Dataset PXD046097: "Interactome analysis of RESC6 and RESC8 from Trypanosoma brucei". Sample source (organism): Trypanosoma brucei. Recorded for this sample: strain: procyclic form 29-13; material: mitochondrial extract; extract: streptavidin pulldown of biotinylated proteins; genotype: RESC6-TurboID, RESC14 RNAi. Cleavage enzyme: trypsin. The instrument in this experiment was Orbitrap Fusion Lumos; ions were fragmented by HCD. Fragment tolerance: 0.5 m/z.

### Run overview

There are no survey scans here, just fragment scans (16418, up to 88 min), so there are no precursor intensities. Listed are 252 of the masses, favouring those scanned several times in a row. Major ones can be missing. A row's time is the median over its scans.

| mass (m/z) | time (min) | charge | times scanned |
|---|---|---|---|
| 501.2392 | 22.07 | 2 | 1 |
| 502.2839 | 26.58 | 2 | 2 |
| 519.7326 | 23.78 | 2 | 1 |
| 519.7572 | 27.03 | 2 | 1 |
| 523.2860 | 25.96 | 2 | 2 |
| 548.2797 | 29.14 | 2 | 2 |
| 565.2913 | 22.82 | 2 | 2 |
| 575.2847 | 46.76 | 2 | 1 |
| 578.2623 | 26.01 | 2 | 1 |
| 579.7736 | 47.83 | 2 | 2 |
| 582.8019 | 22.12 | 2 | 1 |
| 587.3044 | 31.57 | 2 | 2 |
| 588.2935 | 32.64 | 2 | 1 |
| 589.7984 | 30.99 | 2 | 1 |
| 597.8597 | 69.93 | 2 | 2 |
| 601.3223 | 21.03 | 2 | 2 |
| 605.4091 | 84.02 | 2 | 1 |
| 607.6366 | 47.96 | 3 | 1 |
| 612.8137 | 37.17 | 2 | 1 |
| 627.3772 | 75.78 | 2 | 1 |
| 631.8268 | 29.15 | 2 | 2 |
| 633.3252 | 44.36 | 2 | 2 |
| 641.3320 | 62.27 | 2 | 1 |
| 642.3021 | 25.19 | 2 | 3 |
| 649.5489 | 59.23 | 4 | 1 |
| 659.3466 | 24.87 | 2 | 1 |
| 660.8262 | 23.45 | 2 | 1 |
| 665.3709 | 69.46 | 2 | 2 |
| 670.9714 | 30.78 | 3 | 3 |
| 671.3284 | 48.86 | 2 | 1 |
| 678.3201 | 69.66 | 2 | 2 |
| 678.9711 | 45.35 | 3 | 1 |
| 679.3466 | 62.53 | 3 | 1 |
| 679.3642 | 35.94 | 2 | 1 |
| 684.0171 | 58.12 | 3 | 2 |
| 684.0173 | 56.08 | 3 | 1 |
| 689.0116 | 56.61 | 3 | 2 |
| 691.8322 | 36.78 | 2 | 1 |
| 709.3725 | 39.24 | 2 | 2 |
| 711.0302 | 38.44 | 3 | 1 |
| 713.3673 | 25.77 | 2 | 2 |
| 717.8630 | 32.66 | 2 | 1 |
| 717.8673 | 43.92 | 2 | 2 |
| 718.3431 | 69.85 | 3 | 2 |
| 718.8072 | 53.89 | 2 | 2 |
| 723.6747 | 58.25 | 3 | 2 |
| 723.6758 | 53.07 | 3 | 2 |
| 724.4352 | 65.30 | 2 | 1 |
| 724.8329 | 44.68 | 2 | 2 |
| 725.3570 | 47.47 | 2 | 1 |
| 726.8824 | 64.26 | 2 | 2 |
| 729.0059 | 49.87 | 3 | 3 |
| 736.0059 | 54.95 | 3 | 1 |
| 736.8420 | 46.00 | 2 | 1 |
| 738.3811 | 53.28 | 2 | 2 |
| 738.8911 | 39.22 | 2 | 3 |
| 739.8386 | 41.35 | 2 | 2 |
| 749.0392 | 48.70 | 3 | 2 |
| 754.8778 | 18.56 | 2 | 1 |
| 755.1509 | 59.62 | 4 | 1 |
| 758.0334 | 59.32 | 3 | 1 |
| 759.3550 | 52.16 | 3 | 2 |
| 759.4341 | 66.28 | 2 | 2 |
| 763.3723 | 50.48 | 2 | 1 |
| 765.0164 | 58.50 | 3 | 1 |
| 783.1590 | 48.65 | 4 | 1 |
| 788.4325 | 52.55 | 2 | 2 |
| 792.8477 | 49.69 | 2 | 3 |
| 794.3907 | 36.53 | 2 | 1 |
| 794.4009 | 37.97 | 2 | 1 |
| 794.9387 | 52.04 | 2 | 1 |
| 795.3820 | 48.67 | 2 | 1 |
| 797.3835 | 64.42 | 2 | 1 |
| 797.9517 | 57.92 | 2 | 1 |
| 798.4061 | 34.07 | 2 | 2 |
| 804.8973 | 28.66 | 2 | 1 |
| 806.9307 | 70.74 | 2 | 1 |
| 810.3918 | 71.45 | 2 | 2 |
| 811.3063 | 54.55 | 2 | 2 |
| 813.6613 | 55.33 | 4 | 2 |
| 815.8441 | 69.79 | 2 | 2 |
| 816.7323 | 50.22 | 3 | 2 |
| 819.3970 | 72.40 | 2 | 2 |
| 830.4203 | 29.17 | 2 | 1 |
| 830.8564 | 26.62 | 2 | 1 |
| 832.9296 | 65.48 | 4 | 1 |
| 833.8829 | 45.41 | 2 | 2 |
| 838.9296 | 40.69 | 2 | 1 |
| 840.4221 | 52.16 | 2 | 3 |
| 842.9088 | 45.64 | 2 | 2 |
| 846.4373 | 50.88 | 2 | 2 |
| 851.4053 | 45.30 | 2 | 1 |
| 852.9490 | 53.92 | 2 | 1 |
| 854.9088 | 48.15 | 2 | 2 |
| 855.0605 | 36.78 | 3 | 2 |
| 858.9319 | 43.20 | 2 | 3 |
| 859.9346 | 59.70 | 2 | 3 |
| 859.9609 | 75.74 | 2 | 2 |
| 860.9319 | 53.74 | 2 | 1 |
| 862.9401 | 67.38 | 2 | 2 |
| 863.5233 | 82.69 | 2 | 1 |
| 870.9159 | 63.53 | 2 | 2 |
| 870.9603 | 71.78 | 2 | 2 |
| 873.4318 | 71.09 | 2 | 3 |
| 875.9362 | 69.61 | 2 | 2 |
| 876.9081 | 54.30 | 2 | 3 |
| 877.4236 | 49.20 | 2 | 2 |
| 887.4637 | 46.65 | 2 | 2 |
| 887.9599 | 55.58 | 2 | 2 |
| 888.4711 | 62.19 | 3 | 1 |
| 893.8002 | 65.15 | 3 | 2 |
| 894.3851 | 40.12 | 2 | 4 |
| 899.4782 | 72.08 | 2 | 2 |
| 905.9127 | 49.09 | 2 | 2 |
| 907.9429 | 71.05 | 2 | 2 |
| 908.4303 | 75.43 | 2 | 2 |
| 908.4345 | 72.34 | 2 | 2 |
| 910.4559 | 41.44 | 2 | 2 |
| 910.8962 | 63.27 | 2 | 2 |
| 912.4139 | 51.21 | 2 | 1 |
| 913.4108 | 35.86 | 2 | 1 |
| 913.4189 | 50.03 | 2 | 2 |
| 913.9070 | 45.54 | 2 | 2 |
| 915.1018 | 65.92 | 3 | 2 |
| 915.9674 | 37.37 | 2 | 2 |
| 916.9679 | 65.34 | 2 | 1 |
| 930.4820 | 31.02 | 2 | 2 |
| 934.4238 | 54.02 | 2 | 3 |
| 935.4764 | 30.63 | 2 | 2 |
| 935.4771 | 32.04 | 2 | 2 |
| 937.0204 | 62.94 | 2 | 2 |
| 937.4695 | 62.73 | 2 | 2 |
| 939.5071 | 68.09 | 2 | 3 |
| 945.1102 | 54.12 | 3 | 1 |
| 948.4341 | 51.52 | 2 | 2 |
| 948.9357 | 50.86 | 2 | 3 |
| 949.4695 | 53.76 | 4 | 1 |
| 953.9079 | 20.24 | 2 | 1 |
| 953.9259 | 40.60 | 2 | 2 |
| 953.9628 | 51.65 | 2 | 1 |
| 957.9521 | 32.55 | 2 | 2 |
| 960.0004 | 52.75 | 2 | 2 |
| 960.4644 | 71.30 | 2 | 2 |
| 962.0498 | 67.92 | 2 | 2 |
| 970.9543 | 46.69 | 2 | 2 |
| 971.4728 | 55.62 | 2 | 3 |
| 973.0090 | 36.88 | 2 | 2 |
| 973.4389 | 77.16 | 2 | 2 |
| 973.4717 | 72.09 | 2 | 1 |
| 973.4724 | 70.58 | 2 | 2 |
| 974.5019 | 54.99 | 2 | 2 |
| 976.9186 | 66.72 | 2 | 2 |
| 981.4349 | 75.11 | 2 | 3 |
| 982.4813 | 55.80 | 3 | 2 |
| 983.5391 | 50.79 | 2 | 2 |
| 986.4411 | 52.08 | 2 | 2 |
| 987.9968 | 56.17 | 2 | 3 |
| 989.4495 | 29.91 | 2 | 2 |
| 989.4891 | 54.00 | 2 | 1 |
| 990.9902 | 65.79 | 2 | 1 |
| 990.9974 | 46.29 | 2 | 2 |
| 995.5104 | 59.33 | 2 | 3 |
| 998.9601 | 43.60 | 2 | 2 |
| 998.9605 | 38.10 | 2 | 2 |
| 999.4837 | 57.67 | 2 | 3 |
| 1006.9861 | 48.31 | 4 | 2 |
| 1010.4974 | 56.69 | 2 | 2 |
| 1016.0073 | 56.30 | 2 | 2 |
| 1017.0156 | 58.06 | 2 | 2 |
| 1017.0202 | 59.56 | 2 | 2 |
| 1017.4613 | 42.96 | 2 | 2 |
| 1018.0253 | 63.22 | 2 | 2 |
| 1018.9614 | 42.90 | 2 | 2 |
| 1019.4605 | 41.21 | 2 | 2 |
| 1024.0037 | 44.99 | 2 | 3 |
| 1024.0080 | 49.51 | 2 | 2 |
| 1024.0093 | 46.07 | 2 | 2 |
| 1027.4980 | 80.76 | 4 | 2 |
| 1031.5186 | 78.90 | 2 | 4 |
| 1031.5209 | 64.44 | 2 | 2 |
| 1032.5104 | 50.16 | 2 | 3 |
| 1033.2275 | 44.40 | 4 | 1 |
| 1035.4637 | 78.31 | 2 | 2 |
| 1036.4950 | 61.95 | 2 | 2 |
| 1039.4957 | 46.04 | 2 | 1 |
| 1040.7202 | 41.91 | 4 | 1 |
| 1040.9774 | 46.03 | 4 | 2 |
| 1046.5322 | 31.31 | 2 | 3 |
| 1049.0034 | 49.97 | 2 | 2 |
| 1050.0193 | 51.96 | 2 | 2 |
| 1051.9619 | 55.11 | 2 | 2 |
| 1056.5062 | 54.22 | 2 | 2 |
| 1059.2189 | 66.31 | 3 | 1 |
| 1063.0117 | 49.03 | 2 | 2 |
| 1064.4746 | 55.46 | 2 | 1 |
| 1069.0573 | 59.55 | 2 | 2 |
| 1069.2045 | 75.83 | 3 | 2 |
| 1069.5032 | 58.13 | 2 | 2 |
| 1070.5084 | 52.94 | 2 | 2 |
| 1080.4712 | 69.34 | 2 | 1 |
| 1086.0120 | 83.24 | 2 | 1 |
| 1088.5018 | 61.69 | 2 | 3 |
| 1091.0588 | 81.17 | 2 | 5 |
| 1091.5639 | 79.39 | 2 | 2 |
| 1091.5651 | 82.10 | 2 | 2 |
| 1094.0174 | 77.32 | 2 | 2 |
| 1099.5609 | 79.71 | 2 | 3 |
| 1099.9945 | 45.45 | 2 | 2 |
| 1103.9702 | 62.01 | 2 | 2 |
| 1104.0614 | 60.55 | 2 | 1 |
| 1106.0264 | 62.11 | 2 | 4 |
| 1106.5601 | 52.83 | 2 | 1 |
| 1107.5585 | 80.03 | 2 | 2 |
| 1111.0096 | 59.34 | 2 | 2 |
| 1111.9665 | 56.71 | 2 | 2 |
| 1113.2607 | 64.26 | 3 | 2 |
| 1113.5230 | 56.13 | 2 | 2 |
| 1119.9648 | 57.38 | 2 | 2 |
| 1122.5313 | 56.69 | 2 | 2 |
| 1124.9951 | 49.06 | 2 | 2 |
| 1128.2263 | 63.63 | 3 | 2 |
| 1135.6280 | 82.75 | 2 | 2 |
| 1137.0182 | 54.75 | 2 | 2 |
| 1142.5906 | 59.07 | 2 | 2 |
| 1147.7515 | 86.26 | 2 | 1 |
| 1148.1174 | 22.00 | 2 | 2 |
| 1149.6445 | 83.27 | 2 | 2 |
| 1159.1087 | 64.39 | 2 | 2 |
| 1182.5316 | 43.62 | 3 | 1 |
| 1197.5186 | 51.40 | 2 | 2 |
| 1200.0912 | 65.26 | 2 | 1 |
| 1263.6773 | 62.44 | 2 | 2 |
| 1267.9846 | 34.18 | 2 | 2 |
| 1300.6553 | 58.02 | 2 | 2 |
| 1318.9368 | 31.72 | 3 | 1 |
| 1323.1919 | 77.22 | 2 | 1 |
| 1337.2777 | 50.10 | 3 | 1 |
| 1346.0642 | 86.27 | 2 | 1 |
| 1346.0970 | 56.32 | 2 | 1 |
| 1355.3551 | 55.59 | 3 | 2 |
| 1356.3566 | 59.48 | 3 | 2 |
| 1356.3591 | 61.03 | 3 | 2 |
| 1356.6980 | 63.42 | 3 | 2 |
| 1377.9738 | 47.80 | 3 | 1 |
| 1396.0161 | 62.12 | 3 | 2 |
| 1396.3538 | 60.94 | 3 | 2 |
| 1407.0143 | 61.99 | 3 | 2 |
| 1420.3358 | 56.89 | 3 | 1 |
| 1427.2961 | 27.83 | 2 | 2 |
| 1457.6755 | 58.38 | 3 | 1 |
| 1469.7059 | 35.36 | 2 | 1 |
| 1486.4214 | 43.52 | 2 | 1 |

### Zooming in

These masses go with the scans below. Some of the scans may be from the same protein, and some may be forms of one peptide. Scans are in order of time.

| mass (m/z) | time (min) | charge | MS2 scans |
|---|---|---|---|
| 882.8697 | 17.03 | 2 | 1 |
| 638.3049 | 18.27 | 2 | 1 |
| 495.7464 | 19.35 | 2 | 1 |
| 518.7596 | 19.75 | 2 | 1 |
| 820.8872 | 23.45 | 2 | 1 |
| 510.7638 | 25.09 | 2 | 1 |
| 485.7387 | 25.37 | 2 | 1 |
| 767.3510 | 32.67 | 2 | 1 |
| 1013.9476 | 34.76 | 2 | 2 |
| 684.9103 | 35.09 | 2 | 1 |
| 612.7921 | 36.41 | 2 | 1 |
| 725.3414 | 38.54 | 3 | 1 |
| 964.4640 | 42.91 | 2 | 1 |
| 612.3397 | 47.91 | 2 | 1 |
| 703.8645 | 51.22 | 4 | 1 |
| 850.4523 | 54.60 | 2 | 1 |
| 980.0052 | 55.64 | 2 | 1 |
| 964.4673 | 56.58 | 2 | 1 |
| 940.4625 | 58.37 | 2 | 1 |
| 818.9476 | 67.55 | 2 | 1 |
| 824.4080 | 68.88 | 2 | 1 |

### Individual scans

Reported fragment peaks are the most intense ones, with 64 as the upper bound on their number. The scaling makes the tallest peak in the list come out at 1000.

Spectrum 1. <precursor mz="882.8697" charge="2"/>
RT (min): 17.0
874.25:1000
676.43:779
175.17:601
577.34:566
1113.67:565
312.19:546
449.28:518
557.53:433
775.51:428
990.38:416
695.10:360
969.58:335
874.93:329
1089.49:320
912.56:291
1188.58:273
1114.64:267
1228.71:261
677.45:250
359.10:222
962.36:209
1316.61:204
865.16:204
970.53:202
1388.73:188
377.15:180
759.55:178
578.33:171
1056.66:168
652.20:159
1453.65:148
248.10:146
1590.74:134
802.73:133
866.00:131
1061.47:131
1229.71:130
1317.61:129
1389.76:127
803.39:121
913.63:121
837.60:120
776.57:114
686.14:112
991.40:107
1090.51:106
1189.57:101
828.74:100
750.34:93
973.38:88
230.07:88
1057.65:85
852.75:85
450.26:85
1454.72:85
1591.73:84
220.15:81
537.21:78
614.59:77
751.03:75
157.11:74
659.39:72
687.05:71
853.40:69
Fragment annotation: y1 +R = 175.17, y2 +H = 312.19, y3 +H = 449.28, y4 +Q = 577.34, y5 +V = 676.43, y6 +V = 775.51, y7 +H = 912.56, y8 +G = 969.58, y9 +S = 1056.66, y10 +G = 1113.67, y10(2+) = 557.53, y11 +D = 1228.71, y12 +C[+57.0215] = 1388.73, y12(2+) = 695.10, y13(2+) +E = 759.55, b2 +C[+57.0215]S = 248.10, b3 +E = 377.15, b4 +C[+57.0215] = 537.21, b5 +D = 652.20, b8 +GSG = 853.40, b9 +H = 990.38, b10 +V = 1089.49, b11 +V = 1188.58, b12 +Q = 1316.61, b13 +H = 1453.65, b14 +H = 1590.74, y1-H2O = 157.11, y5-NH3 = 659.39, b2-H2O = 230.07, b3-H2O = 359.10, a2 = 220.15, a9 = 962.36, a10 = 1061.47, prec-H2O(2+) = 874.25, y3 isotope = 450.26, y4 isotope = 578.33, y5 isotope = 677.45, y6 isotope = 776.57, y7 isotope = 913.63, y8 isotope = 970.53, b9 isotope = 991.40, y9 isotope = 1057.65, b10 isotope = 1090.51, y10 isotope = 1114.64, b11 isotope = 1189.57, y11 isotope = 1229.71, b12 isotope = 1317.61, y12 isotope = 1389.76, b13 isotope = 1454.72, b14 isotope = 1591.73
Ranking:
* C[+57.0215]SEC[+57.0215]DGSGHVVQHHR (prob. 99%)
Source protein: Chaperone protein DNAJ, putative (Tb09.211.3680, Q38DE1)

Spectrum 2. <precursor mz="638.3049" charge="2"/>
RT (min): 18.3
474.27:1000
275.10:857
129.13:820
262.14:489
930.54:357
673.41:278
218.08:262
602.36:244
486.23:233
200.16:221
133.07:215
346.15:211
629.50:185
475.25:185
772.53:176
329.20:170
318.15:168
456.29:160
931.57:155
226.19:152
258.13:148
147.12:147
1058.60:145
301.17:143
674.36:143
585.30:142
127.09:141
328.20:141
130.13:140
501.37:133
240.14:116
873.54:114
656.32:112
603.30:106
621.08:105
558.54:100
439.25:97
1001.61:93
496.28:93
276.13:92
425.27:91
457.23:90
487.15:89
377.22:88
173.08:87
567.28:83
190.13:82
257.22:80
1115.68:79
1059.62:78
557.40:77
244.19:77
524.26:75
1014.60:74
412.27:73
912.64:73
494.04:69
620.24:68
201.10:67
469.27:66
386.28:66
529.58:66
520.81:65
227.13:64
Fragment annotation: y1 +K = 147.12, y2 +D = 262.14, y3 +D = 377.22, y4 +P = 474.27, y5 +K = 602.36, y6 +A = 673.41, y7 +V = 772.53, y8 +T = 873.54, y9 +G = 930.54, y10 +A = 1001.61, y10(2+) = 501.37, y11 +G = 1058.60, y12 +G = 1115.68, y12(2+) = 558.54, b2 +C[+57.0215]G = 218.08, b3 +G = 275.10, b4 +A = 346.15, b11 = 1014.60, y1-H2O = 129.13, y2-H2O = 244.19, y4-H2O = 456.29, y9-H2O = 912.64, y11-H2O(2+) = 520.81, b2-H2O = 200.16, b3-H2O = 257.22, b4-H2O = 328.20, b6-H2O = 486.23, b8-H2O = 656.32, a1 = 133.07, a2 = 190.13, a4 = 318.15, b7-H2O or y5-NH3 = 585.30, prec-H2O(2+) = 629.50, y4 isotope = 475.25, b6-H2O isotope = 487.15, y9 isotope = 931.57, y11 isotope = 1059.62
Ranking:
* C[+57.0215]GGAGTVAKPDDK (prob. 99%)
Source protein: Chaperone protein DNAJ, putative (Tb09.211.3680, Q38DE1)

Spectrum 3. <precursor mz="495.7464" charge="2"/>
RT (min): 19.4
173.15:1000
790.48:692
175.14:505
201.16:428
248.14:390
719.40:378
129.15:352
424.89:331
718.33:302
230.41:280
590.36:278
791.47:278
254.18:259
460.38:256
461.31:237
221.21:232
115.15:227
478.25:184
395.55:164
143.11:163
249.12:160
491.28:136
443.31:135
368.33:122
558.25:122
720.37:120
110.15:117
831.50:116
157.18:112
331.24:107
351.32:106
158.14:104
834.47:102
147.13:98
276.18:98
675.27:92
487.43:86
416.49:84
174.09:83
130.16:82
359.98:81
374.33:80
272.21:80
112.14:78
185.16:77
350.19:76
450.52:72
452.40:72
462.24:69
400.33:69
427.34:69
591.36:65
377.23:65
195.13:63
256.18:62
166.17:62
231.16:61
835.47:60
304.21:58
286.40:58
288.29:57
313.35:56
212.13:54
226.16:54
Fragment annotation: y1 +R = 175.14, y2 +R = 331.24, y4(2+) +DE = 288.29, y5(2+) +C[+57.0215] = 368.33, y6(2+) +L = 424.89, b2 +AA = 143.11, b3 +L = 256.18, y1-H2O = 157.18, y2-H2O = 313.35, y3-NH3 = 443.31, y4-NH3 = 558.25, a2 = 115.15, y3 or y7(2+) = 460.38
Ranking:
* AALC[+57.0215]DERR (prob. 99%)
Source protein: Paraflagellar rod protein (Tb03.5L5.480, Q580U4)

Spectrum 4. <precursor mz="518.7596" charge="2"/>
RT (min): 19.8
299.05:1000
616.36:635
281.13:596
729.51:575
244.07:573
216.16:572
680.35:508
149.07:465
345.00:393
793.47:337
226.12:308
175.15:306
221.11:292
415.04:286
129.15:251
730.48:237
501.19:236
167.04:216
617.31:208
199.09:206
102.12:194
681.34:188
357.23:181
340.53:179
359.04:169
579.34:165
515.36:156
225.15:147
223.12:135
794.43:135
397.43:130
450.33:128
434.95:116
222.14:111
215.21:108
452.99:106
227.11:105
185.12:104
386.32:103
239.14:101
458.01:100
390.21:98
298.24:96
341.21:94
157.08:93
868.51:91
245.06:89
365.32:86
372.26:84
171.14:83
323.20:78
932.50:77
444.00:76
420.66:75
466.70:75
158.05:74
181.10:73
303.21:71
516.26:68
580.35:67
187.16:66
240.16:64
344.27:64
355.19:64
Fragment annotation: y1 +R = 175.15, y2 +K = 303.21, y3 +M[+15.9949] = 450.33, y4 +E = 579.34, y5 +T = 680.35, y6 +L = 793.47, y6(2+) = 397.43, b2 +NE = 244.07, b3 +L = 357.23, y1-H2O = 157.08, b2-H2O = 226.12, a2 = 216.16, y4 isotope = 580.35, y5 isotope = 681.34, y6 isotope = 794.43
Ranking:
* NELTEM[+15.9949]KR (prob. 99%)

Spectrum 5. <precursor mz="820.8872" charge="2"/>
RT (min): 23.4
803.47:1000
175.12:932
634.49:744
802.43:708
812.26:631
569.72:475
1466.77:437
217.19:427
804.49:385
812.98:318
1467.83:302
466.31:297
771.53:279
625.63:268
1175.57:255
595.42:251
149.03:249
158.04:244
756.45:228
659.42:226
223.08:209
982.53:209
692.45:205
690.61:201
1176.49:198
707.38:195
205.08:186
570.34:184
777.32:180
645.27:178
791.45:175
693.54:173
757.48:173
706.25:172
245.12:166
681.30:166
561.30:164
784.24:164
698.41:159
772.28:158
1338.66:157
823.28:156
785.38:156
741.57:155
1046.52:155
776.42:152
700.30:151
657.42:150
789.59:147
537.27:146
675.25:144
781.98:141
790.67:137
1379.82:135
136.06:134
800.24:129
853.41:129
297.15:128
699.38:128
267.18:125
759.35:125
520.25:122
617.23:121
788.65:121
Fragment annotation: y1 +R = 175.12, y3 +YK = 466.31, y4 +E = 595.42, y6 +EE = 853.41, y7 +E = 982.53, y8(2+) +R = 569.72, y9(2+) +E = 634.49, b2 +MI = 245.12, b5 +EER = 659.42, b8 +EEE = 1046.52, b9 +E = 1175.57, b10 +Y = 1338.66, b11 +K = 1466.77, y5-NH3 = 707.38, a2 = 217.19, prec-H2O(2+) = 812.26, imm. Y = 136.06, b9 isotope = 1176.49, b11 isotope = 1467.83
Ranking:
* MIEEREEEEYKR (prob. 99%)
Source protein: Paraflagellar rod protein (Tb03.5L5.480, Q580U4)

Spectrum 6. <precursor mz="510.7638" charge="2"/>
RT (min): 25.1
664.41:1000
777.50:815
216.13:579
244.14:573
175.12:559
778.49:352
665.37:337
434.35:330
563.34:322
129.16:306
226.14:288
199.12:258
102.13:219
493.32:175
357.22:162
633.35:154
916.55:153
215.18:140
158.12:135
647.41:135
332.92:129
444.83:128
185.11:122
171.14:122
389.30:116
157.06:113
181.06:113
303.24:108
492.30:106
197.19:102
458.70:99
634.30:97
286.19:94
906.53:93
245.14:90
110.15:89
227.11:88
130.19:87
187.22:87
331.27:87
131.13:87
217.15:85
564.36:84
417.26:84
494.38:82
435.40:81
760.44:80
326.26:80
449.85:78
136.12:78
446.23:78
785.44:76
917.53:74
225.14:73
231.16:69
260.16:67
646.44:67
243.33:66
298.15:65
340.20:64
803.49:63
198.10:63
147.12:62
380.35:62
Relative to scan 4, this peptide measures about 15.99 Da lighter. Shared peaks include scan 4's b2, b3, y1 and y2. Moved by the same mass, divided by the ion's charge: that scan's y3 to 434.35, y4 to 563.34, y5 to 664.41, y6 to 777.50, y6(2+) to 389.30.
Fragment annotation: y1 +R = 175.12, y2 +K = 303.24, y3 +M = 434.35, y4 +E = 563.34, y5 +T = 664.41, y5(2+) = 332.92, y6 +L = 777.50, y6(2+) = 389.30, y7 +E = 906.53, b2 +NE = 244.14, b3 +L = 357.22, y1-H2O = 157.06, y1-NH3 = 158.12, y2-NH3 = 286.19, y3-NH3 = 417.26, y5-H2O = 646.44, y6-NH3 = 760.44, y6-H2O(2+) = 380.35, b2-H2O = 226.14, b3-NH3 = 340.20, a2 = 216.13, y3 isotope = 435.40, y4 isotope = 564.36, y5 isotope = 665.37, y6 isotope = 778.49
Ranking:
* NELTEMKR (prob. 99%)

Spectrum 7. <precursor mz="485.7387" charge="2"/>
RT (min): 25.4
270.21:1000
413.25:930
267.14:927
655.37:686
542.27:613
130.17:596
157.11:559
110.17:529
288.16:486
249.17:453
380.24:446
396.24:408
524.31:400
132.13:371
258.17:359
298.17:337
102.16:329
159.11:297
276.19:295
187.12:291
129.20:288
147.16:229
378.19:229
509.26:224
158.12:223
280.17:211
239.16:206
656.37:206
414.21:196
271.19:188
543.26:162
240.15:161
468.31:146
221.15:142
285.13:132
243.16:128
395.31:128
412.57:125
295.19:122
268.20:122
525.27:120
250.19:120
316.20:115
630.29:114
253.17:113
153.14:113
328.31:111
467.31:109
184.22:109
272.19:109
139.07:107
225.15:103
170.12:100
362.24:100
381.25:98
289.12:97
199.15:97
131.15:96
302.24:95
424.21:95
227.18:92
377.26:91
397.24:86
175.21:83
Fragment annotation: y1 +K = 147.16, y2 +E = 276.19, y3 +H = 413.25, y4 +E = 542.27, y5 +I = 655.37, y5(2+) = 328.31, b2 +EW = 316.20, b2-H2O = 298.17, a1 = 102.16, a2 = 288.16, imm. H = 110.17, imm. W = 159.11, y3 isotope = 414.21, y4 isotope = 543.26, y5 isotope = 656.37
Ranking:
* EWIEHEK (prob. 99%)
Source protein: Paraflagellar rod protein (Tb03.5L5.480, Q580U4)

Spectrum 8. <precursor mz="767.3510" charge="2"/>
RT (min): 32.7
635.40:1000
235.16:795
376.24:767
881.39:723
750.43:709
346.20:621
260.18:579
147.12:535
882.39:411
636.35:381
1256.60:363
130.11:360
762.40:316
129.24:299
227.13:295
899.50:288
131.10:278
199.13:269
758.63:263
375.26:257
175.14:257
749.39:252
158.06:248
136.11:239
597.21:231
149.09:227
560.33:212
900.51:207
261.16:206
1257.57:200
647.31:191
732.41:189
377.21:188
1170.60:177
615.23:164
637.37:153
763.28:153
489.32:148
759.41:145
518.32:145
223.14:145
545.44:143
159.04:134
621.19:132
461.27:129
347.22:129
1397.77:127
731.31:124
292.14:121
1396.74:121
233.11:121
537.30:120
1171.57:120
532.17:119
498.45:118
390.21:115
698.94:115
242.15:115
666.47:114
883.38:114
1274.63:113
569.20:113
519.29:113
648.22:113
Fragment annotation: y1 +K = 147.12, y2 +L = 260.18, y3 +D = 375.26, y5 +PY = 635.40, y6 +D = 750.43, y9 +YQE = 1170.60, y11 +PE = 1396.74, y11(2+) = 698.94, b2 +HP = 235.16, b7 = 899.50, b10 +PYD = 1274.63, y1-NH3 = 130.11, y2-H2O = 242.15, y6-H2O = 732.41, b3-H2O = 346.20, b7-H2O = 881.39, b10-H2O = 1256.60, prec-H2O(2+) = 758.63, imm. Y = 136.11, y5 isotope = 636.35, b7-H2O isotope = 882.39, b7 isotope = 900.51, y9 isotope = 1171.57, b10-H2O isotope = 1257.57, y11 isotope = 1397.77
Ranking:
* HPEYQEDPYDLK (prob. 99%)
Source protein: Cilia-and flagella-associated protein 96 (Tb11.01.4030, Q382W0)

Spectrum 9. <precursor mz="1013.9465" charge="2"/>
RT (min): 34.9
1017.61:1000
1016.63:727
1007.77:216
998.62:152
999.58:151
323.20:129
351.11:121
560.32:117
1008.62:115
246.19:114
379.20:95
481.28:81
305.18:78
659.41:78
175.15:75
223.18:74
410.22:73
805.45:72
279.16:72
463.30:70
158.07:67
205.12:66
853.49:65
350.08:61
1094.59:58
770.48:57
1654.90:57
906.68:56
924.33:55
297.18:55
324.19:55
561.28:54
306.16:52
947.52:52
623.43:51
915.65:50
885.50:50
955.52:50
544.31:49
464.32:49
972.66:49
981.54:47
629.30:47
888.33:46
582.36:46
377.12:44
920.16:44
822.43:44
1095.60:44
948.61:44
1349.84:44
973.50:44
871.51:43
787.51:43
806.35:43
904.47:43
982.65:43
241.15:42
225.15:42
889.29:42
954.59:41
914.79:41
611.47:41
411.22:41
Fragment annotation: nothing assigned
Ranking: none found

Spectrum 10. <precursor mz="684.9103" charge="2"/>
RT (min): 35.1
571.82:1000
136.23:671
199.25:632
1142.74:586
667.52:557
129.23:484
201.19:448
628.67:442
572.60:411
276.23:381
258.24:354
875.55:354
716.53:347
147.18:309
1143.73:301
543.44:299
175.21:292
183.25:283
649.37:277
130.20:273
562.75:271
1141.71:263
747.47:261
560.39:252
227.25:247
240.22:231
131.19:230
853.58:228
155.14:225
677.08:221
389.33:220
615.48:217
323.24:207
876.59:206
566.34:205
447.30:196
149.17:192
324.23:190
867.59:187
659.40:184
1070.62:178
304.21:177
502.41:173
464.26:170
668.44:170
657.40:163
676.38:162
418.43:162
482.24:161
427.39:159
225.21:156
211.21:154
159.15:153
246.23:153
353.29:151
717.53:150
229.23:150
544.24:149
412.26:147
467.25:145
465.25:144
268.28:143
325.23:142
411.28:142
Fragment annotation: y1 +K = 147.18, y2 +E = 276.23, y3 +I = 389.33, y6 +EQT = 747.47, y7 +K = 875.55, y9(2+) +PI = 543.44, y10 +G = 1142.74, y10(2+) = 571.82, y11(2+) +L = 628.67, b2 +IL = 227.25, y1-H2O = 129.23, y2-H2O = 258.24, a2 = 199.25, a4 = 353.29, y7 isotope = 876.59, y10 isotope = 1143.73
Ranking:
* ILGPIKEQTIEK (prob. 99%)
Source protein: Paraflagellar rod component (Tb10.26.0680, Q389K9)

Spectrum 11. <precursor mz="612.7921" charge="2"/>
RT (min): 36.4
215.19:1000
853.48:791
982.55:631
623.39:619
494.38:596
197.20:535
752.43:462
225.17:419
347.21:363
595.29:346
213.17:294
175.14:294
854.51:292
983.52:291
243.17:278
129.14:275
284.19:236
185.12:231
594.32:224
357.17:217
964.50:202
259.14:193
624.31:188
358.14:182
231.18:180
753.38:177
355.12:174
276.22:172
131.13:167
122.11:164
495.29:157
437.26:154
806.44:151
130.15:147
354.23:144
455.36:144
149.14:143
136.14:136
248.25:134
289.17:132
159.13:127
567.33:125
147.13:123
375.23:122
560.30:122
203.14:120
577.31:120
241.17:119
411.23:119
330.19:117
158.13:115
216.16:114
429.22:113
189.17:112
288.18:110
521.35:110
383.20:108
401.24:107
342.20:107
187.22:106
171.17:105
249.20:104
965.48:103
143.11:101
Fragment annotation: y1 +R = 175.14, y2 +T = 276.22, y3 +A = 347.21, y4 +F = 494.38, y5 +E = 623.39, y6 +E = 752.43, y7 +T = 853.48, y8 +E = 982.55, b2 +EL = 243.17, y1-NH3 = 158.13, y8-H2O = 964.50, b2-H2O = 225.17, b3-H2O = 354.23, b4-H2O = 455.36, a2 = 215.19, y4 isotope = 495.29, y5 isotope = 624.31, y6 isotope = 753.38, y7 isotope = 854.51, y8 isotope = 983.52
Ranking:
* ELETEEFATR (prob. 99%)
Source protein: Paraflagellar rod protein (Tb03.5L5.480, Q580U4)

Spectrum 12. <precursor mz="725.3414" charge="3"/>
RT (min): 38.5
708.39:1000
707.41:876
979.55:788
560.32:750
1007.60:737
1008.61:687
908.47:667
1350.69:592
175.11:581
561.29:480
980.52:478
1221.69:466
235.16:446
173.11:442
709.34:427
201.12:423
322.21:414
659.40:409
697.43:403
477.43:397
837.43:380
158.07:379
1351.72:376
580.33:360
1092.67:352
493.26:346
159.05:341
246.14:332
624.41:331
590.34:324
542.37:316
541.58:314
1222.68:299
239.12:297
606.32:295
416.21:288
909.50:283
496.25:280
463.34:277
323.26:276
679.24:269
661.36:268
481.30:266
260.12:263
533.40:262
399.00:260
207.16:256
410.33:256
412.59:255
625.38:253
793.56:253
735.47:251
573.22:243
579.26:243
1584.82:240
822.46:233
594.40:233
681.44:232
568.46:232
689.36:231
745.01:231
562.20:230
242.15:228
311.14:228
Fragment annotation: y1 +R = 175.11, y2 +F = 322.21, y4 +EE = 580.33, y5 +E = 709.34, y6 +Q = 837.43, y7 +A = 908.47, y8 +A = 979.55, y9 +L = 1092.67, y10 +E = 1221.69, y11 +E = 1350.69, y13 +PH = 1584.82, b5 = 590.34, b8(2+) +PHE = 477.43, b9(2+) +E = 541.58, y12-H2O(2+) = 735.47, b2-H2O = 239.12, y7 isotope = 909.50, y8 isotope = 980.52, y10 isotope = 1222.68, y11 isotope = 1351.72
Ranking:
* KQMAMPHEELAAQEEEFR (prob. 99%)
Source protein: Paraflagellar rod protein (Tb03.5L5.480, Q580U4)

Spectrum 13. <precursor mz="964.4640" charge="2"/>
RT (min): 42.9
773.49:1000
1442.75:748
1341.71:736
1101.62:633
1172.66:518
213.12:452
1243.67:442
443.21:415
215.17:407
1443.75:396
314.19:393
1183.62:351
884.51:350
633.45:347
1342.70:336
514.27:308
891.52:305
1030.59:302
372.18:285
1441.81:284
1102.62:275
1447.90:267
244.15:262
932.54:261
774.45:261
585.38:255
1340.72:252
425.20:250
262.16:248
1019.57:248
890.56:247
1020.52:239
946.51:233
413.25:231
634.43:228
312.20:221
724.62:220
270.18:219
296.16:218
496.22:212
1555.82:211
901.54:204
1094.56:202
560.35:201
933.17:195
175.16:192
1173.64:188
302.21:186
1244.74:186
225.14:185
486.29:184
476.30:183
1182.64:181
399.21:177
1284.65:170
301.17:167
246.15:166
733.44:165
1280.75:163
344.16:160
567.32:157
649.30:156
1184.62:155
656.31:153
Fragment annotation: y4 = 476.30, y7 +PAE = 773.49, y8 +Q = 901.54, y9 +E = 1030.59, y10 +A = 1101.62, y11 +A = 1172.66, y12 +A = 1243.67, y8-NH3 = 884.51, b2-H2O = 225.14, a2 = 215.17, a3 = 312.20, y7 isotope = 774.45, y10 isotope = 1102.62, y11 isotope = 1173.64, y12 isotope = 1244.74
Ranking:
* EIPDTEAAAEQPAEDLTK (prob. 90%)
Source protein: Paraflagellar rod protein (Tb03.5L5.480, Q580U4)

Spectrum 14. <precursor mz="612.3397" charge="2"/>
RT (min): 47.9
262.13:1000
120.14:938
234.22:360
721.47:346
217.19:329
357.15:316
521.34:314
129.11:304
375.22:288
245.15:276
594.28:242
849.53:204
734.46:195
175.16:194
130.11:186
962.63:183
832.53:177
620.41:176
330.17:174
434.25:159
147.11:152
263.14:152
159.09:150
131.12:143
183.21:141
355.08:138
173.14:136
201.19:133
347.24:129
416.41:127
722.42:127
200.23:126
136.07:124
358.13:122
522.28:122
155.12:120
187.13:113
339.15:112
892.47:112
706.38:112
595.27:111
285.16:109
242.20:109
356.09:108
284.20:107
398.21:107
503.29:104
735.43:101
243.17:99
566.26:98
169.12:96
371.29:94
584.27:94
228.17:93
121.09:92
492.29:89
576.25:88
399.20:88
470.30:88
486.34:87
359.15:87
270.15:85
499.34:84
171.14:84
Fragment annotation: y1 +K = 147.11, y2 +S = 234.22, y4 +SI = 434.25, y5 +S = 521.34, y6 +V = 620.41, y7 +T = 721.47, y8 +Q = 849.53, y9 +L = 962.63, b2 +FN = 262.13, b3 +L = 375.22, b4 +Q = 503.29, y1-H2O = 129.11, y2-NH3 = 217.19, y8-NH3 = 832.53, b2-NH3 = 245.15, b3-H2O = 357.15, b4-NH3 = 486.34, y3 or a3 = 347.24, y5 isotope = 522.28, y7 isotope = 722.42
Ranking:
* FNLQTVSSISK (prob. 99%)
Source protein: DM10 domain-containing protein (Tb11.47.0006, Q387A9)

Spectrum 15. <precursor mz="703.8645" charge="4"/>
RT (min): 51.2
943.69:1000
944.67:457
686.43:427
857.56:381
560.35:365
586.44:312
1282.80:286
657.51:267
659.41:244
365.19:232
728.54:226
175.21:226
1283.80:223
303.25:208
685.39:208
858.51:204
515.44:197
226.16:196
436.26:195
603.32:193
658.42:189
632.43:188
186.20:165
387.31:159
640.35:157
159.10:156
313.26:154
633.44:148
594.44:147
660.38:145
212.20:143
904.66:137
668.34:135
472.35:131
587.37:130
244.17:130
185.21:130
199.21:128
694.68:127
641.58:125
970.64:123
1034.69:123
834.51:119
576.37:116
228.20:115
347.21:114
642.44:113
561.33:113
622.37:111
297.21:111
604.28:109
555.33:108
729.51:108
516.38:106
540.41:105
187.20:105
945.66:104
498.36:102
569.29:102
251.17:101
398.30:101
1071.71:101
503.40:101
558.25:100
Fragment annotation: y1 +R = 175.21, y3 +LV = 387.31, y4 +Q = 515.44, y5 +A = 586.44, y6 +A = 657.51, y7 +A = 728.54, y8 +E = 857.56, y9 +I = 970.64, y10 +T = 1071.71, y12 +PN = 1282.80, y17(3+) = 622.37, b2 +EN = 244.17, b5 +AST = 503.40, b6 +G = 560.35, b8 +HH = 834.51, y4-NH3 = 498.36, b2-H2O = 226.16, b3-H2O = 297.21, b6 isotope = 561.33, y5 isotope = 587.37, y7 isotope = 729.51, y8 isotope = 858.51, y12 isotope = 1283.80
Ranking:
* ENASTGHHDAIFLHPNTIEAAAQLVR (prob. 99%)
Source protein: ATPase, putative (Tb10.6k15.2460, Q38AF7)

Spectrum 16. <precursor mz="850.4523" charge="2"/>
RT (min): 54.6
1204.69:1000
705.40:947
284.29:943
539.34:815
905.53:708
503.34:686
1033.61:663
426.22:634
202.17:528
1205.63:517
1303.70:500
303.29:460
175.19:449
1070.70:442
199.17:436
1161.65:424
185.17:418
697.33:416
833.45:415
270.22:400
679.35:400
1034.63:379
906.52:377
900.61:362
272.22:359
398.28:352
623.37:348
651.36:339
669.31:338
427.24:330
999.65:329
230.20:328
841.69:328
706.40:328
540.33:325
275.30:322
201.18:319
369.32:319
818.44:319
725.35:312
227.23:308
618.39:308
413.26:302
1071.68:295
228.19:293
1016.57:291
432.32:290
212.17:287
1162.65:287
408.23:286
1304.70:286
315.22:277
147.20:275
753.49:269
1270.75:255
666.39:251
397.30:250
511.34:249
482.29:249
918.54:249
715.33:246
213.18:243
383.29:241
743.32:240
Fragment annotation: y1 +K = 147.20, y2 +K = 275.30, y4 +LD = 503.34, y5 +Y = 666.39, y6 +S = 753.49, y7 +F = 900.61, y8 +V = 999.65, y9 +A = 1070.70, y11 +SL = 1270.75, b2 +QT = 230.20, b2-H2O = 212.17, b3-NH3 = 284.29, b4-NH3 = 413.26, b10-H2O = 1016.57, a2 = 202.17, prec-H2O(2+) = 841.69, y9 isotope = 1071.68
Ranking:
* QTAESLAVFSYLDKK (prob. 99%)
Source protein: methionine--tRNA ligase (Tb10.70.6470, Q38C91)

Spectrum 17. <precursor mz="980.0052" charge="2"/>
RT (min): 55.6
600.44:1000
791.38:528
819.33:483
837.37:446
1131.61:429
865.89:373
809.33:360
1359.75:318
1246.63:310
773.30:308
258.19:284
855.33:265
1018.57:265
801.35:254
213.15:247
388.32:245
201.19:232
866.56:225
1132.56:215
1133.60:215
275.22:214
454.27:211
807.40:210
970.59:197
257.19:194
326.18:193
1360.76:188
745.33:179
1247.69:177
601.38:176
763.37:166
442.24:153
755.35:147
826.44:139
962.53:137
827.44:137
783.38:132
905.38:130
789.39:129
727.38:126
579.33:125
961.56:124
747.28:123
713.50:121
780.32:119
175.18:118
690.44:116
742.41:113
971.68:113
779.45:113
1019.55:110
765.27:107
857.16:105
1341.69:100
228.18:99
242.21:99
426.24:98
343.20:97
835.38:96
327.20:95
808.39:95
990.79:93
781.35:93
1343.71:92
Fragment annotation: y2 +QK = 275.22, y3 +I = 388.32, y5 +PD = 600.44, y6 +I = 713.50, y7 +L = 826.44, y15(2+) = 865.89, b3 +DLP = 326.18, b8 = 807.40, b9 +Y = 970.59, b10 +Y = 1133.60, b11 +L = 1246.63, b12 +I = 1359.75, y2-H2O = 257.19, y2-NH3 = 258.19, b8-H2O = 789.39, b12-H2O = 1341.69, a2 = 201.19, a8 = 779.45, y5 isotope = 601.38, b8 isotope = 808.39, b9 isotope = 971.68, b11 isotope = 1247.69, b12 isotope = 1360.76
Ranking:
* DLPGTADHYYLIPDIQK (prob. 99%)
Source protein: methionine--tRNA ligase (Tb10.70.6470, Q38C91)

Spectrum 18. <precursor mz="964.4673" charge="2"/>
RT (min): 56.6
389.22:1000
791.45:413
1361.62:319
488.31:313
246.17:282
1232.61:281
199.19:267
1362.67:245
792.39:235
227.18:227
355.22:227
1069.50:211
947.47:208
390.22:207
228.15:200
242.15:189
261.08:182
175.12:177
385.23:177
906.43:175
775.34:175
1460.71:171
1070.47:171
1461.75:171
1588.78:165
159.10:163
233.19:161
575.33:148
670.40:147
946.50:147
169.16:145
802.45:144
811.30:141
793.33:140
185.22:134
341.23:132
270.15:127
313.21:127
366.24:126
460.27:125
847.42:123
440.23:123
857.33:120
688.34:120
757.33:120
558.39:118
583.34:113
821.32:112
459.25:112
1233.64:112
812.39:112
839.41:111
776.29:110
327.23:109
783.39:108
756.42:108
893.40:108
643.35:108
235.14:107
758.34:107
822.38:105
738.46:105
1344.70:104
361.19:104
Fragment annotation: y1 +R = 175.12, y2 +A = 246.17, y3 +D = 361.19, y7 = 791.45, y8 +D = 906.43, y9 +Y = 1069.50, y10 +Y = 1232.61, y11 +E = 1361.62, y12 +V = 1460.71, y14 +GA = 1588.78, b2 +IL = 227.18, a2 = 199.19, y7 isotope = 792.39, y9 isotope = 1070.47, y10 isotope = 1233.64, y11 isotope = 1362.67, y12 isotope = 1461.75
Ranking:
* ILLGAVEYYDGQMNDAR (prob. 99%)
Source protein: Glycerol-3-phosphate dehydrogenase (Tb11.02.5280, Q384S7)

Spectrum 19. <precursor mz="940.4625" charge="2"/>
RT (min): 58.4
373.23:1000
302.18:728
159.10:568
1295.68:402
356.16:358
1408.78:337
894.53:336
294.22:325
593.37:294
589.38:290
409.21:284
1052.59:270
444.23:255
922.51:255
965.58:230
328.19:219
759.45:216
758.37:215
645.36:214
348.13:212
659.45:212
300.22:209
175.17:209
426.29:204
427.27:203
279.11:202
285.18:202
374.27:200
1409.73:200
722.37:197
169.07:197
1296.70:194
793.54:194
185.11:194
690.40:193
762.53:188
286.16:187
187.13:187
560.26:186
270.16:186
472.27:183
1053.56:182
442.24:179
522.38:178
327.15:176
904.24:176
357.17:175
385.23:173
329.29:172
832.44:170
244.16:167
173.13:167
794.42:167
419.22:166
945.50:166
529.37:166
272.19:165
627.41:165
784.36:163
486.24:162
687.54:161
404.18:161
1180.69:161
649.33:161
Fragment annotation: y2 +FK = 294.22, y3 +D = 409.21, y4 +I = 522.38, y5 +A = 593.37, y6 +E = 722.37, y7 +A = 793.54, y8 +T = 894.53, y9 +A = 965.58, y10 +S = 1052.59, y11 +Q = 1180.69, y12 +D = 1295.68, y13 +L = 1408.78, b2 +WD = 302.18, b3 +A = 373.23, b4 +V = 472.27, a4 = 444.23, b3 isotope = 374.27, y10 isotope = 1053.56, y12 isotope = 1296.70, y13 isotope = 1409.73
Ranking:
* WDAVLDQSATAEAIDFK (prob. 99%)
Source protein: GTP-binding protein, putative (Tb07.29D18.100, Q57TZ4)

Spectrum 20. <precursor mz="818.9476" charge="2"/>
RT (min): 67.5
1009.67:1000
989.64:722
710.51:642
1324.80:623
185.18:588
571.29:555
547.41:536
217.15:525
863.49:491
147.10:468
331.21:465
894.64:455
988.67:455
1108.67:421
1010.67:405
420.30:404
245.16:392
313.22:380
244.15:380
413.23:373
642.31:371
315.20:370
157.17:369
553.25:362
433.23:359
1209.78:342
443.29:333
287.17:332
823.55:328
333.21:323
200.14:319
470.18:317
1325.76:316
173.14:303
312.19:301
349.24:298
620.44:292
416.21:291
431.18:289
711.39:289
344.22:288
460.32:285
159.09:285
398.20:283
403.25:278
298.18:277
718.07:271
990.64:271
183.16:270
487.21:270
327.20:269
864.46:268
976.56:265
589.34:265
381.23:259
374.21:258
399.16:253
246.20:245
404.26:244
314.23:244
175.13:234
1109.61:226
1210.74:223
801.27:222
Fragment annotation: y1 +K = 147.10, y4 +SLL = 460.32, y5 +S = 547.41, y6 +Y = 710.51, y7 +L = 823.55, y8 +A = 894.64, y9 +D = 1009.67, y10 +V = 1108.67, y11 +T = 1209.78, y12 +D = 1324.80, b2 +IA = 185.18, b3 +Q = 313.22, y7-H2O(2+) = 403.25, y13-H2O(2+) = 718.07, a2 = 157.17, y6 isotope = 711.39, y9 isotope = 1010.67, y10 isotope = 1109.61, y11 isotope = 1210.74, y12 isotope = 1325.76
Ranking:
* IAQDTVDALYSSLLK (prob. 99%)
Source protein: Glycerol-3-phosphate dehydrogenase (Tb11.02.5280, Q384S7)

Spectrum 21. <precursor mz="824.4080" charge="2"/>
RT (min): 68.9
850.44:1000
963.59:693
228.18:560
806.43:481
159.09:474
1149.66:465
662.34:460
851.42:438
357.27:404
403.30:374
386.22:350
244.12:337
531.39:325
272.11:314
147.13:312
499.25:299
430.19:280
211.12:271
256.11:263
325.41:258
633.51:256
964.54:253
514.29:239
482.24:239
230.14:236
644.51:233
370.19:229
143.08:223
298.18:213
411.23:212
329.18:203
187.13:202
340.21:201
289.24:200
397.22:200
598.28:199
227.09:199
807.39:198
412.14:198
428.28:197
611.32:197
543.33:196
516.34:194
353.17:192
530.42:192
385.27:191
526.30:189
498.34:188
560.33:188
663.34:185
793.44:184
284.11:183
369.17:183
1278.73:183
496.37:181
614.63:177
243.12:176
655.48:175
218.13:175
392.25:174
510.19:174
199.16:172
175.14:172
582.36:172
Fragment annotation: y1 +K = 147.13, y2 +A = 218.13, y3 +A = 289.24, y4 +N = 403.30, y5 +Q = 531.39, y6 +M = 662.34, y7 +M = 793.44, y7(2+) = 397.22, y8 +G = 850.44, y9 +L = 963.59, y10 +W = 1149.66, y11 +E = 1278.73, b2 +AA = 143.08, b3 +L = 256.11, b4 +N = 370.19, b5 +E = 499.25, y4-H2O = 385.27, y4-NH3 = 386.22, y5-NH3 = 514.29, b4-NH3 = 353.17, b5-NH3 = 482.24, a3 = 228.18, imm. W = 159.09, y6 isotope = 663.34, y8 isotope = 851.42, y9 isotope = 964.54
Ranking:
* AALNEWLGMMQNAAK (prob. 99%)
Source protein: LicD/FKTN/FKRP nucleotidyltransferase domain-containing protein (Tb11.01.6180, Q381Y0)

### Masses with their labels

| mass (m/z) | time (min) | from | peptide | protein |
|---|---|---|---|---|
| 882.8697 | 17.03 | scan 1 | C[+57.0215]SEC[+57.0215]DGSGHVVQHHR | Chaperone protein DNAJ, putative (Q38DE1) |
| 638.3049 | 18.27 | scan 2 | C[+57.0215]GGAGTVAKPDDK | Chaperone protein DNAJ, putative (Q38DE1) |
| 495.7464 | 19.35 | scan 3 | AALC[+57.0215]DERR | Tb03.5L5.480 |
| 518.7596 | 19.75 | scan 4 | NELTEM[+15.9949]KR | - |
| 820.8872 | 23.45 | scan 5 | MIEEREEEEYKR | Tb03.5L5.480 |
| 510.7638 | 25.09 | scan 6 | NELTEMKR | - |
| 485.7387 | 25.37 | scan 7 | EWIEHEK | Tb03.5L5.480 |
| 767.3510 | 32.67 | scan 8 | HPEYQEDPYDLK | Cilia-and flagella-associated protein 96 (Q382W0) |
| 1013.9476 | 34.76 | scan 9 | unassigned | - |
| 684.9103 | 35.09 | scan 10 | ILGPIKEQTIEK | Paraflagellar rod component (Q389K9) |
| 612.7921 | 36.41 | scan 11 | ELETEEFATR | Tb03.5L5.480 |
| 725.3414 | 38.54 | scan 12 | KQMAMPHEELAAQEEEFR | Tb03.5L5.480 |
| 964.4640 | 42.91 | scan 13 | EIPDTEAAAEQPAEDLTK | Tb03.5L5.480 |
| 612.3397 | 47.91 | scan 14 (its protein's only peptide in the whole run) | FNLQTVSSISK | DM10 domain-containing protein (Q387A9) (rests on one peptide) |
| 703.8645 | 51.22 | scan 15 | ENASTGHHDAIFLHPNTIEAAAQLVR | ATPase, putative (Q38AF7) |
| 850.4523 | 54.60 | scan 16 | QTAESLAVFSYLDKK | methionine--tRNA ligase (Q38C91) |
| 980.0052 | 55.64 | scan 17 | DLPGTADHYYLIPDIQK | methionine--tRNA ligase (Q38C91) |
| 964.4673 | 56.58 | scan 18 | ILLGAVEYYDGQMNDAR | Glycerol-3-phosphate dehydrogenase (Q384S7) |
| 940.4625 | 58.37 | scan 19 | WDAVLDQSATAEAIDFK | Tb07.29D18.100 |
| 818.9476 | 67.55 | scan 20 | IAQDTVDALYSSLLK | Glycerol-3-phosphate dehydrogenase (Q384S7) |
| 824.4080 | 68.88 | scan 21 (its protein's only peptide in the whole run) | AALNEWLGMMQNAAK | LicD/FKTN/FKRP nucleotidyltransferase domain-containing protein (Q381Y0) (rests on one peptide) |

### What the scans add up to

- Scans 1 and 2: 2 peptides of Chaperone protein DNAJ, putative (Tb09.211.3680, Q38DE1). These scans cover residues 194-208 and 224-236 of its 451 residues.
- Scans 3, 5, 7, 11, 12 and 13: 6 peptides of Paraflagellar rod protein (Tb03.5L5.480, Q580U4). These scans cover residues 316-327, 379-396, 485-491, 1091-1100, 1126-1133 and 1285-1302 of its 2128 residues.
- Scans 16 and 17: 2 peptides of methionine--tRNA ligase (Tb10.70.6470, Q38C91). These scans cover residues 121-135 and 647-663 of its 773 residues.
- Scans 18 and 20: 2 peptides of Glycerol-3-phosphate dehydrogenase (Tb11.02.5280, Q384S7). These scans cover residues 215-231 and 444-458 of its 603 residues.